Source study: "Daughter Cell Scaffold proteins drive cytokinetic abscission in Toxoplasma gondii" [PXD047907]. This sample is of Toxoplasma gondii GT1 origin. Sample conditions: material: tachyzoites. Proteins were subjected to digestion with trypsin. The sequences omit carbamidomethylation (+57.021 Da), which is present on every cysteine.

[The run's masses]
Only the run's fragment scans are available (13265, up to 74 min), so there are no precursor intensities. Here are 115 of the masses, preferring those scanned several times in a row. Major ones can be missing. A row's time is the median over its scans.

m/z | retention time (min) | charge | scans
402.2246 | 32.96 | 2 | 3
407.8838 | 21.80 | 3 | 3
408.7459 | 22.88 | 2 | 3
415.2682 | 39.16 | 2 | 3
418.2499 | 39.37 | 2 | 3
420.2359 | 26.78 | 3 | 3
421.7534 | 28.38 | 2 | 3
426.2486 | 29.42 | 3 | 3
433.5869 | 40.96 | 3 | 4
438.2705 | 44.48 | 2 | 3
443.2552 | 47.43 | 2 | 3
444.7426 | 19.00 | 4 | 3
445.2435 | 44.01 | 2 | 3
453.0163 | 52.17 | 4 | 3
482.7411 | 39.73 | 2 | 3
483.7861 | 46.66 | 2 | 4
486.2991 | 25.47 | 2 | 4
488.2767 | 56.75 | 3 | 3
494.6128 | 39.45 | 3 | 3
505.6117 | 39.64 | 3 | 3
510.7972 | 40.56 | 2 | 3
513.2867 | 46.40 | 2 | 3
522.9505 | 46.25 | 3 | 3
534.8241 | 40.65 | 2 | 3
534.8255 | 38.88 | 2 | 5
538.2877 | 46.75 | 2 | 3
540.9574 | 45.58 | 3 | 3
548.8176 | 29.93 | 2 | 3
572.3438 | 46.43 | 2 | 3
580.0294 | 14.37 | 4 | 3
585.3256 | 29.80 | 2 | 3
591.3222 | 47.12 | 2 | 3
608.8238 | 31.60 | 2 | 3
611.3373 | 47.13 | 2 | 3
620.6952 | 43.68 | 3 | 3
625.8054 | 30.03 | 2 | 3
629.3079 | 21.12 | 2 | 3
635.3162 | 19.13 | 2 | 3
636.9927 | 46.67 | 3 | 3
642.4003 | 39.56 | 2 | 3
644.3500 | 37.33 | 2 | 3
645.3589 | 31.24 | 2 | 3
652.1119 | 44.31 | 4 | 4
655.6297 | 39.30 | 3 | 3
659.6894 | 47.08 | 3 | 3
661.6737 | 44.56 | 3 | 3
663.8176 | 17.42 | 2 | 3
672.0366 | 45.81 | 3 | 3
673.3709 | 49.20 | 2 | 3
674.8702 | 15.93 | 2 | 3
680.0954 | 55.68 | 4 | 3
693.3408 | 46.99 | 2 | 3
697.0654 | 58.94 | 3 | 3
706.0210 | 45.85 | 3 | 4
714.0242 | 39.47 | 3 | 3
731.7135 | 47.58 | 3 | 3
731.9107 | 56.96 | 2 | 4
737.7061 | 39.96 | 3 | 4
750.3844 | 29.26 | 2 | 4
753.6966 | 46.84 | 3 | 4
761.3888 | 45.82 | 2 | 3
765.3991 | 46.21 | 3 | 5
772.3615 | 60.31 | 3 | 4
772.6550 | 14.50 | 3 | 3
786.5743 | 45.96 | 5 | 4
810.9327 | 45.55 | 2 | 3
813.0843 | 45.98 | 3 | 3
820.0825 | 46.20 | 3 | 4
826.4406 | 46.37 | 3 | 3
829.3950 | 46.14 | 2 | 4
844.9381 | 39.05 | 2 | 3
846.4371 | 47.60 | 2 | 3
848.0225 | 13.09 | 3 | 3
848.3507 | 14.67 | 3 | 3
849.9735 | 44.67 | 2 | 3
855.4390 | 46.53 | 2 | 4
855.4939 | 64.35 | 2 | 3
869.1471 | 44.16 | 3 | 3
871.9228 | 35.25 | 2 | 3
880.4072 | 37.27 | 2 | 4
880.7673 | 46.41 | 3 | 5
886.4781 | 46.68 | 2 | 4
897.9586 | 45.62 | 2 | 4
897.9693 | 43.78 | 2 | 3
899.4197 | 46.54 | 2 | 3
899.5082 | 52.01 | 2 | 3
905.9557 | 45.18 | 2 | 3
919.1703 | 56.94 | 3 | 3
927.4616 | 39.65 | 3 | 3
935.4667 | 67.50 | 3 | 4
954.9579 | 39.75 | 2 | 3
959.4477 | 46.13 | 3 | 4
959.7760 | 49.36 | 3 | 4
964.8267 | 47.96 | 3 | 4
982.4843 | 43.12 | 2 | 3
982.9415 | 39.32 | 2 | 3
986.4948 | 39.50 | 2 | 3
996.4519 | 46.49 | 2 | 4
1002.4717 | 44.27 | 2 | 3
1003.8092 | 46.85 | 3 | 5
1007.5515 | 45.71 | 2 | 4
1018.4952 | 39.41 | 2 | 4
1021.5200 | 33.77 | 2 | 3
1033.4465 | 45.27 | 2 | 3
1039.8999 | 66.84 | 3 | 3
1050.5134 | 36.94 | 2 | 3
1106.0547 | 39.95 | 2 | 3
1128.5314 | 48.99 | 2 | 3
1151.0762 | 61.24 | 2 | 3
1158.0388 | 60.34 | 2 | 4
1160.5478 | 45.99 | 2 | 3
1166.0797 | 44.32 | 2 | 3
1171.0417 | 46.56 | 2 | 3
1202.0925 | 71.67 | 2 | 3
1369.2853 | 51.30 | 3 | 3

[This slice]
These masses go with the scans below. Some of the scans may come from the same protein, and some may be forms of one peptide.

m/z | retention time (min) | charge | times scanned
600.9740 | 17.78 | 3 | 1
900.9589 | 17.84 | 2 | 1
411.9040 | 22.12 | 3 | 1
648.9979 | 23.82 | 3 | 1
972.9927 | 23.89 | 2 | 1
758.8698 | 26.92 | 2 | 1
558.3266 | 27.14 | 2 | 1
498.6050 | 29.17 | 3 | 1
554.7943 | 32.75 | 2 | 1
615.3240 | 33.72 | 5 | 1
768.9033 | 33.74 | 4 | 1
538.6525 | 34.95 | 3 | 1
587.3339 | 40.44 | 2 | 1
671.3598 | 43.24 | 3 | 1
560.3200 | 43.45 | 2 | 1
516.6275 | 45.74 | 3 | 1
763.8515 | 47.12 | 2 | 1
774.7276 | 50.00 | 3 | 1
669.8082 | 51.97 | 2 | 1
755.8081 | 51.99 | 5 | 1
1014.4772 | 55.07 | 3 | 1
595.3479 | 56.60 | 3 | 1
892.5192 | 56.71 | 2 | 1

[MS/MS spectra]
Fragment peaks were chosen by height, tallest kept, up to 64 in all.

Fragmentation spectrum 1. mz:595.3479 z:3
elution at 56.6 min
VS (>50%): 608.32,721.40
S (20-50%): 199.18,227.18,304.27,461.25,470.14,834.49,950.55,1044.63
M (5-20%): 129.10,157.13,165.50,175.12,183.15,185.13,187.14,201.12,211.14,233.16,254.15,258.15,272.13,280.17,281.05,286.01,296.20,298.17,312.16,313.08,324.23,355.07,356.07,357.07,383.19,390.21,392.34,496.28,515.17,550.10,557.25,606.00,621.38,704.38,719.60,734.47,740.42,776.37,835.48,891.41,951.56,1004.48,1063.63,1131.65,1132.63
Assignment: ILESPLSPIIIFATNR
Confidence in the match: 99%
Peak labels:
y1 175.12
int(PL-CO) 183.15
a2 199.18
int(LS) 201.12
int(PL) 211.14
b2 227.18
y2-NH3 272.13
int(SPL-H2O) 280.17
int(SPL) 298.17
int(PII) 324.23
y3 390.21
y4 461.25
y5 608.32
y6-NH3 704.38
y6 721.40
b7 740.42
y7 834.49
b9 950.55
y9 1044.63
b10 1063.63
y10 1131.65

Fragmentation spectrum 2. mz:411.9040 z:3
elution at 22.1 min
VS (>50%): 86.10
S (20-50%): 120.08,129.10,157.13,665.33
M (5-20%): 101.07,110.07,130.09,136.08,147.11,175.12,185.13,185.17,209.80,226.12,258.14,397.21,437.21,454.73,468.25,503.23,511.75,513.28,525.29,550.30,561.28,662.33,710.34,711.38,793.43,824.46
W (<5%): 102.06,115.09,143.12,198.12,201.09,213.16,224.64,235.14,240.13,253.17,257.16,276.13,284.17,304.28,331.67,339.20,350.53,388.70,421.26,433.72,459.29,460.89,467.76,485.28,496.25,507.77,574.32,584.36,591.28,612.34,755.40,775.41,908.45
Assignment: LAPQIHDAIQK
Confidence in the match: 99%
Peak labels:
immonium L/I 86.10
immonium Q 101.07
immonium H 110.07
y1-H2O 129.10
y1-NH3 130.09
y1 147.11
a2 157.13
b2 185.13
int(PQ-CO) 198.12
int(PQ) 226.12
y2-H2O 257.16
y2-NH3 258.14
int(PQI) 339.20
y9+++ 350.53
int(IHDA) 437.21
y4 459.29
y8-H2O++ 467.76
y8-NH3++ 468.25
y9++ 525.29
y5 574.32
int(PQIHDA) 662.33
y6 711.38
b7 775.41
y7 824.46

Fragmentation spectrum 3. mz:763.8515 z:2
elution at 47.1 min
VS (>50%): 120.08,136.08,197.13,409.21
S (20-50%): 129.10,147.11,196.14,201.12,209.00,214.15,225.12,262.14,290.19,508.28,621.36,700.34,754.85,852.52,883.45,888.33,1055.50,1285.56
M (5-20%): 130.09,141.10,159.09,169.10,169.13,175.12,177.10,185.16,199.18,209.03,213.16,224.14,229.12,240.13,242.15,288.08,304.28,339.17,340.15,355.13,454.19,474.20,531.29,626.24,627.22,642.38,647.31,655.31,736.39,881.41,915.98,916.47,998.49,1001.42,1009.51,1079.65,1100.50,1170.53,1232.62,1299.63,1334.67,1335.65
Assignment: QLDDGDFDLVFDK
Confidence in the match: 99%
Peak labels:
immonium F 120.08
y1-H2O 129.10
y1-NH3 130.09
y1 147.11
int(LV-CO) 185.16
int(LD-CO) 201.12
int(LV) 213.16
a2 214.15
b2-H2O 224.14
b2-NH3 225.12
int(LD) 229.12
b2 242.15
y2 262.14
int(DDG) 288.08
b3-H2O 339.17
b3-NH3 340.15
y3 409.21
b4-H2O 454.19
y4 508.28
y5 621.36
b6-H2O 626.24
b6-NH3 627.22
y6 736.39
prec-H2O++ 754.85
y7 883.45
b8-H2O 888.33
y8 998.49
b9-H2O 1001.42
y9 1055.50
b10-H2O 1100.50
y10 1170.53
y11 1285.56

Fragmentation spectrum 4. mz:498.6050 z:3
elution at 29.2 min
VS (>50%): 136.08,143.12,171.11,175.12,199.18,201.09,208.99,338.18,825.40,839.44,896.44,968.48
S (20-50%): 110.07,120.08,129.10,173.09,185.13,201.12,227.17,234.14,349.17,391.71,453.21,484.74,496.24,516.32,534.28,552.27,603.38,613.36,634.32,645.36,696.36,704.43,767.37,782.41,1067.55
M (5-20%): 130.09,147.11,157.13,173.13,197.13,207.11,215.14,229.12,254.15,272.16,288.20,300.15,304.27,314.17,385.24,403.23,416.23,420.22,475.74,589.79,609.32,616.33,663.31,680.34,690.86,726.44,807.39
Assignment: ILAEVEGHEIVER
Confidence in the match: 99%
Peak labels:
immonium H 110.07
y1 175.12
a2 199.18
b2 227.17
int(AEV) 300.15
y5-H2O++ 314.17
y6++ 391.71
y3 403.23
y7++ 420.22
y8-H2O++ 475.74
y8++ 484.74
y4 516.32
y9++ 534.28
y10-H2O++ 589.79
y11++ 634.32
y5 645.36
y12++ 690.86
y6 782.41
y7 839.44
y8 968.48
y9 1067.55

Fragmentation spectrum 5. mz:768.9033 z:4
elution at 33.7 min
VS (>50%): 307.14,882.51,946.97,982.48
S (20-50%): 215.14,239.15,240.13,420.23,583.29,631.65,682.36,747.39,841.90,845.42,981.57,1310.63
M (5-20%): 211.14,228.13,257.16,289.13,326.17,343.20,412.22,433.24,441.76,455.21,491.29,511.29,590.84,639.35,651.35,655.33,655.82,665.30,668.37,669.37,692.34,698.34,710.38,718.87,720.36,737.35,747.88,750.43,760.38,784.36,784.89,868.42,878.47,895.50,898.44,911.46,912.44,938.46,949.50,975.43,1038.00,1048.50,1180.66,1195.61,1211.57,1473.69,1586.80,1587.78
Assignment: TIQKPSINVQAPIDEKDNVHYVYICK
Confidence in the match: 99%
Peak labels:
int(PI) 211.14
b2 215.14
int(IN) 228.13
int(QK) 257.16
y2-H2O 289.13
y2 307.14
b3-NH3 326.17
b3 343.20
int(PSIN) 412.22
y3 420.23
b8-NH3++ 433.24
b8++ 441.76
b9++ 491.29
int(PSINV) 511.29
y4 583.29
b11++ 590.84
y15+++ 631.65
int(PSINVQ) 639.35
y16+++ 655.33
y10++ 655.82
y5 682.36
int(PIDEKD) 698.34
y13++ 841.90
y6 845.42
b8 882.51
y14++ 898.44
y15-NH3++ 938.46
y15++ 946.97
b9 981.57
y7 982.48
y17-NH3++ 1038.00
b11 1180.66
y9 1195.61
y10 1310.63

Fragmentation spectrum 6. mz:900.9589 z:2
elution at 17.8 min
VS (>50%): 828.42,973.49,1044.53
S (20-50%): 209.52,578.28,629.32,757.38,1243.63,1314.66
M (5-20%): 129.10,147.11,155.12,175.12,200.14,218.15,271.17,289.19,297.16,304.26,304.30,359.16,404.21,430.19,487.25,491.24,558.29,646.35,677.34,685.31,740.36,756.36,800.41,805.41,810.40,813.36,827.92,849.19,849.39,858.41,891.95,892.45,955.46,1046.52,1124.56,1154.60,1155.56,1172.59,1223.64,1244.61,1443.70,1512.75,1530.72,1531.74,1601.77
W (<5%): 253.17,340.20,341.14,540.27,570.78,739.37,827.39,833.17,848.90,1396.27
Assignment: KAASEAAQAPAQVSSDAAK
Confidence in the match: 99%
Peak labels:
y1-H2O 129.10
y1 147.11
b2 200.14
y2 218.15
b3-H2O 253.17
b3 271.17
y3 289.19
int(QAP) 297.16
b4-H2O 340.20
int(AASE) 359.16
y4 404.21
b5 487.25
y5 491.24
b6-H2O 540.27
b6 558.29
y6 578.28
b7 629.32
y7 677.34
b8-H2O 739.37
b8-NH3 740.36
b8 757.38
y8 805.41
b9-H2O 810.40
b9 828.42
prec-H2O++ 891.95
prec-NH3++ 892.45
y10 973.49
y11 1044.53
b12 1124.56
y12-H2O 1154.60
y12-NH3 1155.56
y12 1172.59
b13 1223.64
y13 1243.63
y14 1314.66
y15 1443.70
b16 1512.75
y16 1530.72
y17 1601.77

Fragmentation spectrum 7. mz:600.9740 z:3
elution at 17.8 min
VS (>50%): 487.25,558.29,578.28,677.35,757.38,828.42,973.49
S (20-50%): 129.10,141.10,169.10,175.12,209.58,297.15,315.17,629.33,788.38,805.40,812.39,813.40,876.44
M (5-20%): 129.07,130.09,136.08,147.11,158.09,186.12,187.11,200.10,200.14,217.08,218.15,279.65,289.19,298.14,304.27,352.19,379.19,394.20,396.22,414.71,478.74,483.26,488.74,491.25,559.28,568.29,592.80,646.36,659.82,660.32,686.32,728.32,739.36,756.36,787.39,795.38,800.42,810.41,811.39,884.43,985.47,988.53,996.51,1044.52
Same neutral mass as scan 6, in a different charge state and at about the same time. Shared peaks include scan 6's y2, y3, y5, y6, y7, y8, y10 and y11.
Assignment: KAASEAAQAPAQVSSDAAK
Confidence in the match: 99%
Peak labels:
y1-H2O 129.10
y1-NH3 130.09
int(AP-CO) 141.10
y1 147.11
int(AP) 169.10
int(VS) 187.11
int(AQ) 200.10
b2 200.14
int(SE) 217.08
y2 218.15
b6++ 279.65
y3 289.19
int(QAP) 297.15
b7++ 315.17
b8++ 379.19
y8-H2O++ 394.20
int(PAQV) 396.22
b9++ 414.71
y10-NH3++ 478.74
b5 487.25
y5 491.25
b6 558.29
y6 578.28
b7 629.33
y7-NH3 660.32
y7 677.35
b8 757.38
y8-H2O 787.39
y8-NH3 788.38
a9 800.42
y8 805.40
b9-H2O 810.41
b9-NH3 811.39
b9 828.42
y9 876.44
y10 973.49
b11 996.51
y11 1044.52

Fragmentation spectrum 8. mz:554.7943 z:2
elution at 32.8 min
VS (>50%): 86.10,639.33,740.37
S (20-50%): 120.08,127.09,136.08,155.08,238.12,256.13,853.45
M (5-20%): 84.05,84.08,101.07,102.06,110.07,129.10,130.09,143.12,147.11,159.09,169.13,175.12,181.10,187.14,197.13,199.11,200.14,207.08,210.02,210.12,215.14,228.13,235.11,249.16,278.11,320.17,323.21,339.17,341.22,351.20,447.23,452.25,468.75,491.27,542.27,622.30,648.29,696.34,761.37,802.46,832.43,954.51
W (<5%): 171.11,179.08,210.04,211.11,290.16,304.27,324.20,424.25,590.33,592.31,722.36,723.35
Assignment: GPTITPGYFR
Confidence in the match: 99%
Peak labels:
immonium L/I 86.10
immonium F 120.08
a2 127.09
immonium Y 136.08
b2 155.08
int(PT-CO) 171.11
y1 175.12
int(PT-H2O) 181.10
int(TI-CO) 187.14
int(TI-H2O) 197.13
int(PT) 199.11
int(TI) 215.14
a3 228.13
b3-H2O 238.12
b3 256.13
y5++ 320.17
b4-H2O 351.20
b5-H2O 452.25
y8-H2O++ 468.75
y4 542.27
y5-NH3 622.30
y5 639.33
y6-H2O 722.36
y6-NH3 723.35
y6 740.37
y7 853.45
y8 954.51

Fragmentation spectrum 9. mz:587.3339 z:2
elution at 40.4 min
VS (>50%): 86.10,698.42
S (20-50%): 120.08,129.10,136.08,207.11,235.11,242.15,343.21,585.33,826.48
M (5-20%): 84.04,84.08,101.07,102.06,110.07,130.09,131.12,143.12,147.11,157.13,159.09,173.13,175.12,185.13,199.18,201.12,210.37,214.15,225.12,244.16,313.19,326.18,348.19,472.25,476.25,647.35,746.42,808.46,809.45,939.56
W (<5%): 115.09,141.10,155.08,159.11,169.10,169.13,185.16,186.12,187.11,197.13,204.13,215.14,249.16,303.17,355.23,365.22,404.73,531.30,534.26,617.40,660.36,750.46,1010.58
Assignment: YALQLLEPAR
Confidence in the match: 99%
Peak labels:
immonium E-H2O 84.04
immonium L/I 86.10
immonium Q 101.07
immonium E 102.06
immonium Y 136.08
int(PA-CO) 141.10
int(AL-CO) 157.13
int(PA) 169.10
y1 175.12
int(AL) 185.13
a2 207.11
int(LQ-CO) 214.15
b2 235.11
int(LQ) 242.15
int(ALQ) 313.19
y3-NH3 326.18
y3 343.21
b3 348.19
int(LQL) 355.23
y7-H2O++ 404.73
y4 472.25
b4 476.25
y5 585.33
y6 698.42
y7-NH3 809.45
y7 826.48
y8 939.56

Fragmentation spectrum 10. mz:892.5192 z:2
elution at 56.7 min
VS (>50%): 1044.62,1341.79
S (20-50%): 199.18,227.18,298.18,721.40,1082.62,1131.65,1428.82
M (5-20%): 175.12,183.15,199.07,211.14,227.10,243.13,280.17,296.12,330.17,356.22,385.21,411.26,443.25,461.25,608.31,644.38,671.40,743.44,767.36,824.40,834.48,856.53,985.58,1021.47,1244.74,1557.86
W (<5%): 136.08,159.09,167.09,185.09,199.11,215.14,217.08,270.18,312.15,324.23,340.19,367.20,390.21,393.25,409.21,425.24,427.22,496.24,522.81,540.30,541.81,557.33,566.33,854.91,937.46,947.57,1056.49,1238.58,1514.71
The same neutral mass as scan 1, at another charge and at about the same time. Shared peaks include scan 1's y1, y3, y4, y5, y6, y7, y9 and y10.
Assignment: ILESPLSPIIIFATNR
Confidence in the match: 99%
Peak labels:
y1 175.12
int(PL-CO) 183.15
int(SP) 185.09
int(ES-H2O) 199.07
a2 199.18
int(PL) 211.14
int(LE-CO) 215.14
int(ES) 217.08
b2 227.18
int(LE) 243.13
int(SPL-H2O) 280.17
int(SPL) 298.18
int(LES-H2O) 312.15
int(PII) 324.23
int(LES) 330.17
b3 356.22
int(SPLS) 385.21
y3 390.21
int(LSPI) 411.26
b4-H2O 425.24
int(LESP) 427.22
b4 443.25
y4 461.25
y9++ 522.81
b5 540.30
y10-H2O++ 557.33
y10++ 566.33
y5 608.31
y12++ 671.40
y6 721.40
y7 834.48
y8 947.57
y9 1044.62
y10 1131.65
y11 1244.74
y12 1341.79
y13 1428.82
y14 1557.86

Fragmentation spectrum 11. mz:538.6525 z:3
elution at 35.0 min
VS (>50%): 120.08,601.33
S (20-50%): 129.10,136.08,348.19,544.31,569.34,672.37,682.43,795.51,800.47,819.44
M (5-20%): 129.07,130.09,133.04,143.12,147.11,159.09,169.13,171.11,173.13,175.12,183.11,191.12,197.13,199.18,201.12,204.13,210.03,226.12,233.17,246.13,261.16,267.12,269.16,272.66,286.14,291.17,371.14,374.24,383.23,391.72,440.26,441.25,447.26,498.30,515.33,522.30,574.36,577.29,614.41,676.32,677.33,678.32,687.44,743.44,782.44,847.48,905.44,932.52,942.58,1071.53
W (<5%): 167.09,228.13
Assignment: KLAGQALLFAGPVGSGK
Confidence in the match: 99%
Peak labels:
immonium F 120.08
int(AG) 129.07
y1-H2O 129.10
y1-NH3 130.09
y1 147.11
int(PV-CO) 169.13
int(PV) 197.13
y2 204.13
int(AGP) 226.12
y6++ 272.66
y3 291.17
y4 348.19
y5 447.26
b5 498.30
y6 544.31
b6 569.34
y7 601.33
y8 672.37
b7 682.43
b8 795.51
y9 819.44
y10 932.52
b9 942.58

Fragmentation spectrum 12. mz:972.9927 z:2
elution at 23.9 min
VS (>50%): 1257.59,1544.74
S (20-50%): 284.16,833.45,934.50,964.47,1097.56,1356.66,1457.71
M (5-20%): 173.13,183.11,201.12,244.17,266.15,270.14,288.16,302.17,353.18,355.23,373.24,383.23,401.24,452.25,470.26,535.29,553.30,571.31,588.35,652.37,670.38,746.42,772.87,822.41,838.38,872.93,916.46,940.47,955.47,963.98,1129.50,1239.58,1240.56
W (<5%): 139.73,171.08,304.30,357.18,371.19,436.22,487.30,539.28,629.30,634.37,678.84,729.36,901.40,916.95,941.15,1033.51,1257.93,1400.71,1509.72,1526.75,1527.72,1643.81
Assignment: LSTVSTVCYTSGTTSRPK
Confidence in the match: 99%
Peak labels:
a2 173.13
b2-H2O 183.11
b2 201.12
y2 244.17
int(STV-H2O) 270.14
b3-H2O 284.16
int(STV) 288.16
b3 302.17
a4 373.24
b4-H2O 383.23
b4 401.24
b5-H2O 470.26
y4 487.30
b6-H2O 571.31
y5 588.35
y11++ 629.30
b7-H2O 670.38
y12++ 678.84
y13++ 729.36
y7 746.42
y14++ 772.87
y15++ 822.41
y8 833.45
y16++ 872.93
y9 934.50
prec-H2O++ 963.98
prec-NH3++ 964.47
y10 1097.56
y11-H2O 1239.58
y11-NH3 1240.56
y11 1257.59
y12 1356.66
y13 1457.71
y14 1544.74
y15 1643.81

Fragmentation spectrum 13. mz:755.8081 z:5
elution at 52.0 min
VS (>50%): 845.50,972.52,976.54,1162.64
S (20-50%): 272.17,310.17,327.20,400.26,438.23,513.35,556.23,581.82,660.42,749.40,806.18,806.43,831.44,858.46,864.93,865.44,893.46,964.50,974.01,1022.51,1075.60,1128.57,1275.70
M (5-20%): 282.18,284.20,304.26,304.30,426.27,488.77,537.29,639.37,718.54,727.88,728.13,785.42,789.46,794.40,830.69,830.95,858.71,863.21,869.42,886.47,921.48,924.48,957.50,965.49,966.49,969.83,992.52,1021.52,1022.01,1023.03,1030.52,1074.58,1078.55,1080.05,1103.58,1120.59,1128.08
Assignment: EVVQVVTLHDLDVANAKPQGGTDIISVMGQFLKPR
Confidence in the match: 90%
Peak labels:
y2 272.17
b3-H2O 310.17
int(VVQ) 327.20
y3 400.26
int(VVQV) 426.27
b4-H2O 438.23
y8++ 488.77
y4 513.35
b5-H2O 537.29
int(PQGGTD) 556.23
y10++ 581.82
y5 660.42
y15++ 831.44
y7 845.50
y27+++ 969.83
y18++ 972.52
y8 976.54
y9 1075.60
b10-NH3 1103.58
b10 1120.59
b22-NH3++ 1128.08
b22-NH3++ isotope 1128.57
y10 1162.64
y11 1275.70

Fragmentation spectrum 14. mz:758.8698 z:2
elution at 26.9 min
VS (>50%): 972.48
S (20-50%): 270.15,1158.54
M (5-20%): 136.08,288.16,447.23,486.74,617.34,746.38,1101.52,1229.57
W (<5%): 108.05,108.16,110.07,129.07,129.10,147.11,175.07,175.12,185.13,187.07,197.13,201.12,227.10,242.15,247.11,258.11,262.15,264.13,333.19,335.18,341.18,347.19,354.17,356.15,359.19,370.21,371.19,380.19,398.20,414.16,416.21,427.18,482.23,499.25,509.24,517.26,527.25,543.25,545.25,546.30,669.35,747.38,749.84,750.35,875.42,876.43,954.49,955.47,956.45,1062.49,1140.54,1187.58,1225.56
Assignment: SSLAGEPEEAVNASR
Confidence in the match: 99%
Peak labels:
int(AG) 129.07
b2 175.07
y1 175.12
int(LA) 185.13
int(GE) 187.07
int(SL) 201.12
int(EP) 227.10
int(LAG) 242.15
int(AGE) 258.11
y2 262.15
b3-H2O 270.15
b3 288.16
y3 333.19
b4-H2O 341.18
int(EPE) 356.15
b4 359.19
int(LAGE) 371.19
b5-H2O 398.20
b5 416.21
int(PEEA) 427.18
y4 447.23
y9++ 486.74
a6 517.26
b6-H2O 527.25
b6 545.25
y5 546.30
y6 617.34
y7 746.38
prec-NH3++ 750.35
y8 875.42
y8 isotope 876.43
y9 972.48
y10 1101.52
y11-H2O 1140.54
y11 1158.54
y12 1229.57

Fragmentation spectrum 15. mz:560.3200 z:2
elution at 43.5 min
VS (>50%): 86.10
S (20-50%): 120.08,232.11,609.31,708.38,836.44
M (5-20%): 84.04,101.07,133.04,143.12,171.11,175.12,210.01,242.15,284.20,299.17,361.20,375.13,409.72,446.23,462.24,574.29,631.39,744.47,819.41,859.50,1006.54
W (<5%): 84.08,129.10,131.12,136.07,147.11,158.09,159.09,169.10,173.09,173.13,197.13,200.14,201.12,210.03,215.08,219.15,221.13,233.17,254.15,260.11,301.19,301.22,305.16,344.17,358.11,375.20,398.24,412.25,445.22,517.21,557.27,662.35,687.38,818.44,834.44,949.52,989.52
Assignment: LGIQVFTWR
Confidence in the match: 99%
Peak labels:
immonium Q-NH3 84.04
immonium L/I 86.10
immonium Q 101.07
immonium F 120.08
a2 143.12
y1-NH3 158.09
immonium W 159.09
b2 171.11
y1 175.12
int(IQ) 242.15
b3 284.20
int(GIQ) 299.17
y4++ 305.16
y2-NH3 344.17
y2 361.20
int(QVF) 375.20
int(GIQV) 398.24
y6-H2O++ 409.72
b4 412.25
y3-NH3 445.22
y3 462.24
y4 609.31
y5 708.38
y6-NH3 819.41
y6 836.44
y7 949.52
y8-NH3 989.52
y8 1006.54

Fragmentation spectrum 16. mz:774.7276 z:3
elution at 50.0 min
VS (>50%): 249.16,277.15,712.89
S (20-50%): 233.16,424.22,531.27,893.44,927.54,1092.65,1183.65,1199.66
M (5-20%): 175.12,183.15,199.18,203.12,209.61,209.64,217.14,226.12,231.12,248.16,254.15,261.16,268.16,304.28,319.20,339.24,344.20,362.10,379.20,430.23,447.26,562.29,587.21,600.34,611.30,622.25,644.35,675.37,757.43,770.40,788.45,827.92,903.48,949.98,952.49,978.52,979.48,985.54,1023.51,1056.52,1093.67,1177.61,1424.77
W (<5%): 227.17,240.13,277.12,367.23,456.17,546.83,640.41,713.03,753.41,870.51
Assignment: YLFLMDDPGAPAKDLLDQATK
Confidence in the match: 99%
Peak labels:
int(LL-CO) 199.18
int(PGA) 226.12
int(LL) 227.17
int(LF-CO) 233.16
int(APA) 240.13
y2 248.16
a2 249.16
int(LF) 261.16
b2 277.15
y3 319.20
int(MDD) 362.10
b3 424.22
y4-NH3 430.23
y4 447.26
y5 562.29
y11++ 600.34
y6 675.37
y14++ 712.89
y15++ 770.40
y7 788.45
y16++ 827.92
y17++ 893.44
y8 903.48
y18++ 949.98
y19++ 1023.51
y11 1199.66
y14 1424.77

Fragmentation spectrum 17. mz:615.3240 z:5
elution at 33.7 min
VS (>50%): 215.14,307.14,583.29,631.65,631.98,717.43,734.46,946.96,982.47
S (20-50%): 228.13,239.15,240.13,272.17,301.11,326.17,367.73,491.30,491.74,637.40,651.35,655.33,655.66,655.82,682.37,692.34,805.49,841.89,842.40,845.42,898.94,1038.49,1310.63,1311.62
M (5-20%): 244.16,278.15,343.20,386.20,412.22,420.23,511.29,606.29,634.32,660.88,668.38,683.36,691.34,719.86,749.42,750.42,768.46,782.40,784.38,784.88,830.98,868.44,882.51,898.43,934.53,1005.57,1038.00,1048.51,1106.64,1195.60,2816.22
Same neutral mass as scan 5, in a different charge state and at about the same time. Recurring here: scan 5's y9, y10, y10++, y13++, y14++, y15++, y15+++ and y16+++.
Assignment: TIQKPSINVQAPIDEKDNVHYVYICK
Confidence in the match: 99%
Peak labels:
b2 215.14
int(IN) 228.13
y2 307.14
b3-NH3 326.17
b3 343.20
int(PSIN) 412.22
y3 420.23
b9++ 491.30
y7++ 491.74
int(PSINV) 511.29
y4 583.29
y15+++ 631.65
y15+++ isotope 631.98
y16+++ 655.33
y10++ 655.82
y5 682.37
y11++ 719.86
b7 768.46
y12++ 784.38
y12++ isotope 784.88
y13++ 841.89
y13++ isotope 842.40
y6 845.42
b8 882.51
y14++ 898.43
y14++ isotope 898.94
y15++ 946.96
y7 982.47
y17-NH3++ 1038.00
y9 1195.60
y10 1310.63

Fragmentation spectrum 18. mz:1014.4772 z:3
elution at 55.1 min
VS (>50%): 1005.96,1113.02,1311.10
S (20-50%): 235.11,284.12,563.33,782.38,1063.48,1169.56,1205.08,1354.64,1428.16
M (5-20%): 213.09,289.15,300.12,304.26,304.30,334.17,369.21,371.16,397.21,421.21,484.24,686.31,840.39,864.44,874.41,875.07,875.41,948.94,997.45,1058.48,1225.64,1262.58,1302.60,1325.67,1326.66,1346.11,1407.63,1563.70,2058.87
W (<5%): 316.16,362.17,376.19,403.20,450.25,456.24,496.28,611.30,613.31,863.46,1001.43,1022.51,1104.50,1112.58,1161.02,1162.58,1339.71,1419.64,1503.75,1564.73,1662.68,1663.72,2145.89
Assignment: SVFSPDAIVDNFADRPCQSAWDLFQR
Confidence in the match: 99%
Peak labels:
int(PD) 213.09
int(FS) 235.11
int(PDA) 284.12
int(SPD) 300.12
b3-H2O 316.16
b3 334.17
int(SPDA) 371.16
int(DLF) 376.19
int(PDAI) 397.21
b4-H2O 403.20
b4 421.21
y3 450.25
int(PDAIV) 496.28
y4 563.33
int(PDAIVD) 611.30
b7-H2O 686.31
y12++ 782.38
y6 864.44
y14++ 875.41
y15++ 948.94
y16-NH3++ 997.45
y16++ 1005.96
y8 1022.51
y17++ 1063.48
y18-NH3++ 1104.50
y18++ 1113.02
y19++ 1169.56
y20++ 1205.08
y21++ 1262.58
y22-NH3++ 1302.60
y22++ 1311.10
y23-NH3++ 1346.11
y23++ 1354.64
y11 1407.63
y24-NH3++ 1419.64
y24++ 1428.16

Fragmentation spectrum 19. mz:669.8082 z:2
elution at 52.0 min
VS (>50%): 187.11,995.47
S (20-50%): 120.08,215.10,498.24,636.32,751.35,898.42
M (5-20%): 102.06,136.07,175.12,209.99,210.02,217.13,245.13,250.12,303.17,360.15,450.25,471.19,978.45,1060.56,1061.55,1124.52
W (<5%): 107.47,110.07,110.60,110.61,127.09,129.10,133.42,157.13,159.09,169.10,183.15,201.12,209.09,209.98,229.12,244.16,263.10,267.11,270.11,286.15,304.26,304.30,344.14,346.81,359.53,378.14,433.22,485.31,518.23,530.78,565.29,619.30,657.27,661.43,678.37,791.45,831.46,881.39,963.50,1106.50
Assignment: DVEPFDWFQR
Confidence in the match: 99%
Peak labels:
immonium E 102.06
immonium F 120.08
immonium W 159.09
y1 175.12
a2 187.11
int(VE-CO) 201.12
b2 215.10
int(PF-CO) 217.13
int(VE) 229.12
int(PF) 245.13
int(FD) 263.10
y2-NH3 286.15
y2 303.17
b3 344.14
int(PFD) 360.15
y3-NH3 433.22
y3 450.25
y7++ 498.24
y4-NH3 619.30
y4 636.32
y5 751.35
y6-NH3 881.39
y6 898.42
y7-NH3 978.45
y7 995.47
y8-H2O 1106.50
y8 1124.52

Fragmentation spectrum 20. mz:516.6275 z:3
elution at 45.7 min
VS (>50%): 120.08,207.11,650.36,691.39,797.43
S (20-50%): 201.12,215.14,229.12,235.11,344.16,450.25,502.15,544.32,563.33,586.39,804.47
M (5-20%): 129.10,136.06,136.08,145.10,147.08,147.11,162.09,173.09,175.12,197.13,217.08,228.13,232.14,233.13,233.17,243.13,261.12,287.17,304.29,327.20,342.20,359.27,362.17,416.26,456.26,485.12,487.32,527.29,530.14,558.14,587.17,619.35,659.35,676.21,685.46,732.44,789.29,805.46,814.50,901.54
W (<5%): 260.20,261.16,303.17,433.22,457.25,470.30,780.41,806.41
Assignment: TAPYTISEVVQVLK
Confidence in the match: 90%
Peak labels:
y1-H2O 129.10
immonium Y 136.08
a2 145.10
y1 147.11
b2 173.09
y2 260.20
y3 359.27
y4-NH3 470.30
y4 487.32
y5 586.39
y6 685.46
y7 814.50
y8 901.54
Likely co-fragmented peptide: SFFSIFQR/2 at m/z 516.27, with y1 175.12, b2 235.11, y3 450.25, y4 563.33, y5 650.36, y6 797.43

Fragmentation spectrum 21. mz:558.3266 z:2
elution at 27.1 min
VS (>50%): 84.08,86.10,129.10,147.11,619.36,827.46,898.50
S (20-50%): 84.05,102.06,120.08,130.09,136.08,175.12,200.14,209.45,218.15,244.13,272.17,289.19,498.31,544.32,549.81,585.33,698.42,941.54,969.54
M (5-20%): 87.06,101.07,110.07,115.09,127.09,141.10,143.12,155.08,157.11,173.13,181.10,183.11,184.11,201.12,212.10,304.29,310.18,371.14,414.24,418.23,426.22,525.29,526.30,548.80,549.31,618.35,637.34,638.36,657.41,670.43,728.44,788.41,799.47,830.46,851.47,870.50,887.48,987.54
Assignment: RLLDSIEAAK
Confidence in the match: 99%
Peak labels:
immonium E-H2O 84.05
immonium K-NH3 84.08
immonium L/I 86.10
immonium E 102.06
y1-H2O 129.10
y1-NH3 130.09
y1 147.11
y2-H2O 200.14
y2-NH3 201.12
y2 218.15
y3 289.19
b7++ 414.24
y4 418.23
b4 498.31
prec-NH3++ 549.81
b5 585.33
y6 618.35
a6 670.43
b6 698.42
a7 799.47
b7 827.46
a8 870.50
b8 898.50
a9 941.54
b9 969.54

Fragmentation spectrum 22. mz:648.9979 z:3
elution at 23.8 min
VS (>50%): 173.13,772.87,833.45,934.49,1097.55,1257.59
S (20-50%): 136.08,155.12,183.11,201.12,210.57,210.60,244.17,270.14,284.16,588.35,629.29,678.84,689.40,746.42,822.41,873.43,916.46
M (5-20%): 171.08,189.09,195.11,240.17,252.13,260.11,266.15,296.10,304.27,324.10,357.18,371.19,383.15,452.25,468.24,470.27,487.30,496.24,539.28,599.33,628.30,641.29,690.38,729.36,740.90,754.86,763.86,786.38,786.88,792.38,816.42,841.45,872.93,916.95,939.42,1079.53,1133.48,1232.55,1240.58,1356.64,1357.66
Same neutral mass as scan 12, at another charge and at about the same time. Shared peaks include scan 12's y10, y11, y11++, y12++, y13++, y14++, y15++ and y16++.
Assignment: LSTVSTVCYTSGTTSRPK
Confidence in the match: 99%
Peak labels:
immonium Y 136.08
int(ST-H2O) 171.08
a2 173.13
b2-H2O 183.11
int(ST) 189.09
b2 201.12
y2 244.17
int(VC) 260.11
b3-H2O 284.16
int(CY-CO) 296.10
int(CY) 324.10
y4-NH3 470.27
y4 487.30
y5 588.35
y11++ 629.29
y12++ 678.84
y6 689.40
y13++ 729.36
y7 746.42
y14-H2O++ 763.86
y14++ 772.87
y8-NH3 816.42
y15++ 822.41
y8 833.45
y16++ 872.93
y16++ isotope 873.43
y17++ 916.46
y9 934.49
y10 1097.55
y11-NH3 1240.58
y11 1257.59

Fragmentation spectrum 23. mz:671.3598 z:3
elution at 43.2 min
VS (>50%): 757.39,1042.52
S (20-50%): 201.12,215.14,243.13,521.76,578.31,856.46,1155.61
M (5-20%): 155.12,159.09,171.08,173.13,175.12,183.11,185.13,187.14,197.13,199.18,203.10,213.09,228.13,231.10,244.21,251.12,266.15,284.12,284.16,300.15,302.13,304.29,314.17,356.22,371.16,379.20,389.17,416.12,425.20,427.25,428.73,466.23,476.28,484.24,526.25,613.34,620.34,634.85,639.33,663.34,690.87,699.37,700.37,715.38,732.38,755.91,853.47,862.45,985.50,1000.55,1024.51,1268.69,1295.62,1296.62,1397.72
Assignment: LSTEALELLGEVGSHTSLR
Confidence in the match: 99%
Peak labels:
a2 173.13
y1 175.12
b2-H2O 183.11
int(AL) 185.13
b2 201.12
int(TE-CO) 203.10
int(TE-H2O) 213.09
int(LE-CO) 215.14
int(TE) 231.10
int(LE) 243.13
int(TEA-H2O) 284.12
b3-H2O 284.16
int(LGE) 300.15
int(TEA) 302.13
int(EAL) 314.17
int(LEL) 356.22
y7++ 379.20
int(STEA) 389.17
int(ALEL) 427.25
y8++ 428.73
y4 476.28
b5-H2O 484.24
y10++ 521.76
y11++ 578.31
y5 613.34
y12++ 634.85
y13++ 699.37
y6 700.37
y14++ 755.91
y7 757.39
y8 856.46
y9 985.50
y10-H2O 1024.51
y10 1042.52
y11 1155.61
y12 1268.69
y13 1397.72

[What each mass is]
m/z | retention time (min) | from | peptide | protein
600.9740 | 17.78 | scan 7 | KAASEAAQAPAQVSSDAAK | Putative methyltransferase (A0A125YVY5)
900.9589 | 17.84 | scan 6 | KAASEAAQAPAQVSSDAAK | Putative methyltransferase (A0A125YVY5)
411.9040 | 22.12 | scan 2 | LAPQIHDAIQK | RuvB-like helicase (S7V1Q8)
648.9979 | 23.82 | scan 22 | LSTVSTVCYTSGTTSRPK | Putative long-chain fatty acid CoA ligase (S7VU20)
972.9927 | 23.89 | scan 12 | LSTVSTVCYTSGTTSRPK | Putative long-chain fatty acid CoA ligase (S7VU20)
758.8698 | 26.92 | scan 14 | SSLAGEPEEAVNASR | Putative long-chain fatty acid CoA ligase (S7VU20)
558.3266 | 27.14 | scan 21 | RLLDSIEAAK | Putative long-chain fatty acid CoA ligase (S7VU20)
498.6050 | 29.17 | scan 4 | ILAEVEGHEIVER | RuvB-like helicase (S7V1Q8)
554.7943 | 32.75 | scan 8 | GPTITPGYFR | Putative long-chain fatty acid CoA ligase (S7VU20)
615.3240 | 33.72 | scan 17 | TIQKPSINVQAPIDEKDNVHYVYICK | Putative methyltransferase (A0A125YVY5)
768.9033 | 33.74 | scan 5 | TIQKPSINVQAPIDEKDNVHYVYICK | Putative methyltransferase (A0A125YVY5)
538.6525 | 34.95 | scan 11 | KLAGQALLFAGPVGSGK | RuvB-like helicase (S7V1Q8)
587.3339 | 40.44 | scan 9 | YALQLLEPAR | RuvB-like helicase (S7V1Q8)
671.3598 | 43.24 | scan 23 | LSTEALELLGEVGSHTSLR | RuvB-like helicase (S7V1Q8)
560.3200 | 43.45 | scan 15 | LGIQVFTWR | Putative long-chain fatty acid CoA ligase (S7VU20)
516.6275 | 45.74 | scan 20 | TAPYTISEVVQVLK | RuvB-like helicase (S7V1Q8)
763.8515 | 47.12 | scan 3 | QLDDGDFDLVFDK | Putative methyltransferase (A0A125YVY5)
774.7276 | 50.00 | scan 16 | YLFLMDDPGAPAKDLLDQATK | Putative long-chain fatty acid CoA ligase (S7VU20)
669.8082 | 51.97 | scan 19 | DVEPFDWFQR | Putative methyltransferase (A0A125YVY5)
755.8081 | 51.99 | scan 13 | EVVQVVTLHDLDVANAKPQGGTDIISVMGQFLKPR | RuvB-like helicase (S7V1Q8)
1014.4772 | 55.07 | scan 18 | SVFSPDAIVDNFADRPCQSAWDLFQR | Putative long-chain fatty acid CoA ligase (S7VU20)
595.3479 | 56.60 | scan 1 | ILESPLSPIIIFATNR | RuvB-like helicase (S7V1Q8)
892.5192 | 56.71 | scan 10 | ILESPLSPIIIFATNR | RuvB-like helicase (S7V1Q8)

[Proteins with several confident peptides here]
- Scans 1, 2, 4, 9, 10, 11, 13, 20 and 23: 8 peptides of RuvB-like helicase (TGGT1_219590, S7V1Q8). These scans cover residues 97-113, 209-219, 270-304, 355-370, 399-412 and 422-463 of its 492 residues.
- Scans 3, 5, 6, 7, 17 and 19: 4 peptides of Putative methyltransferase (TGGT1_310070, A0A125YVY5). These scans cover residues 17-26, 102-114 and 175-219 of its 224 residues.
- Scans 8, 12, 14, 15, 16, 18, 21 and 22: 7 peptides of Putative long-chain fatty acid CoA ligase (TGGT1_243800, S7VU20). These scans cover residues 32-57, 182-206, 260-289, 310-327 and 564-573 of its 758 residues.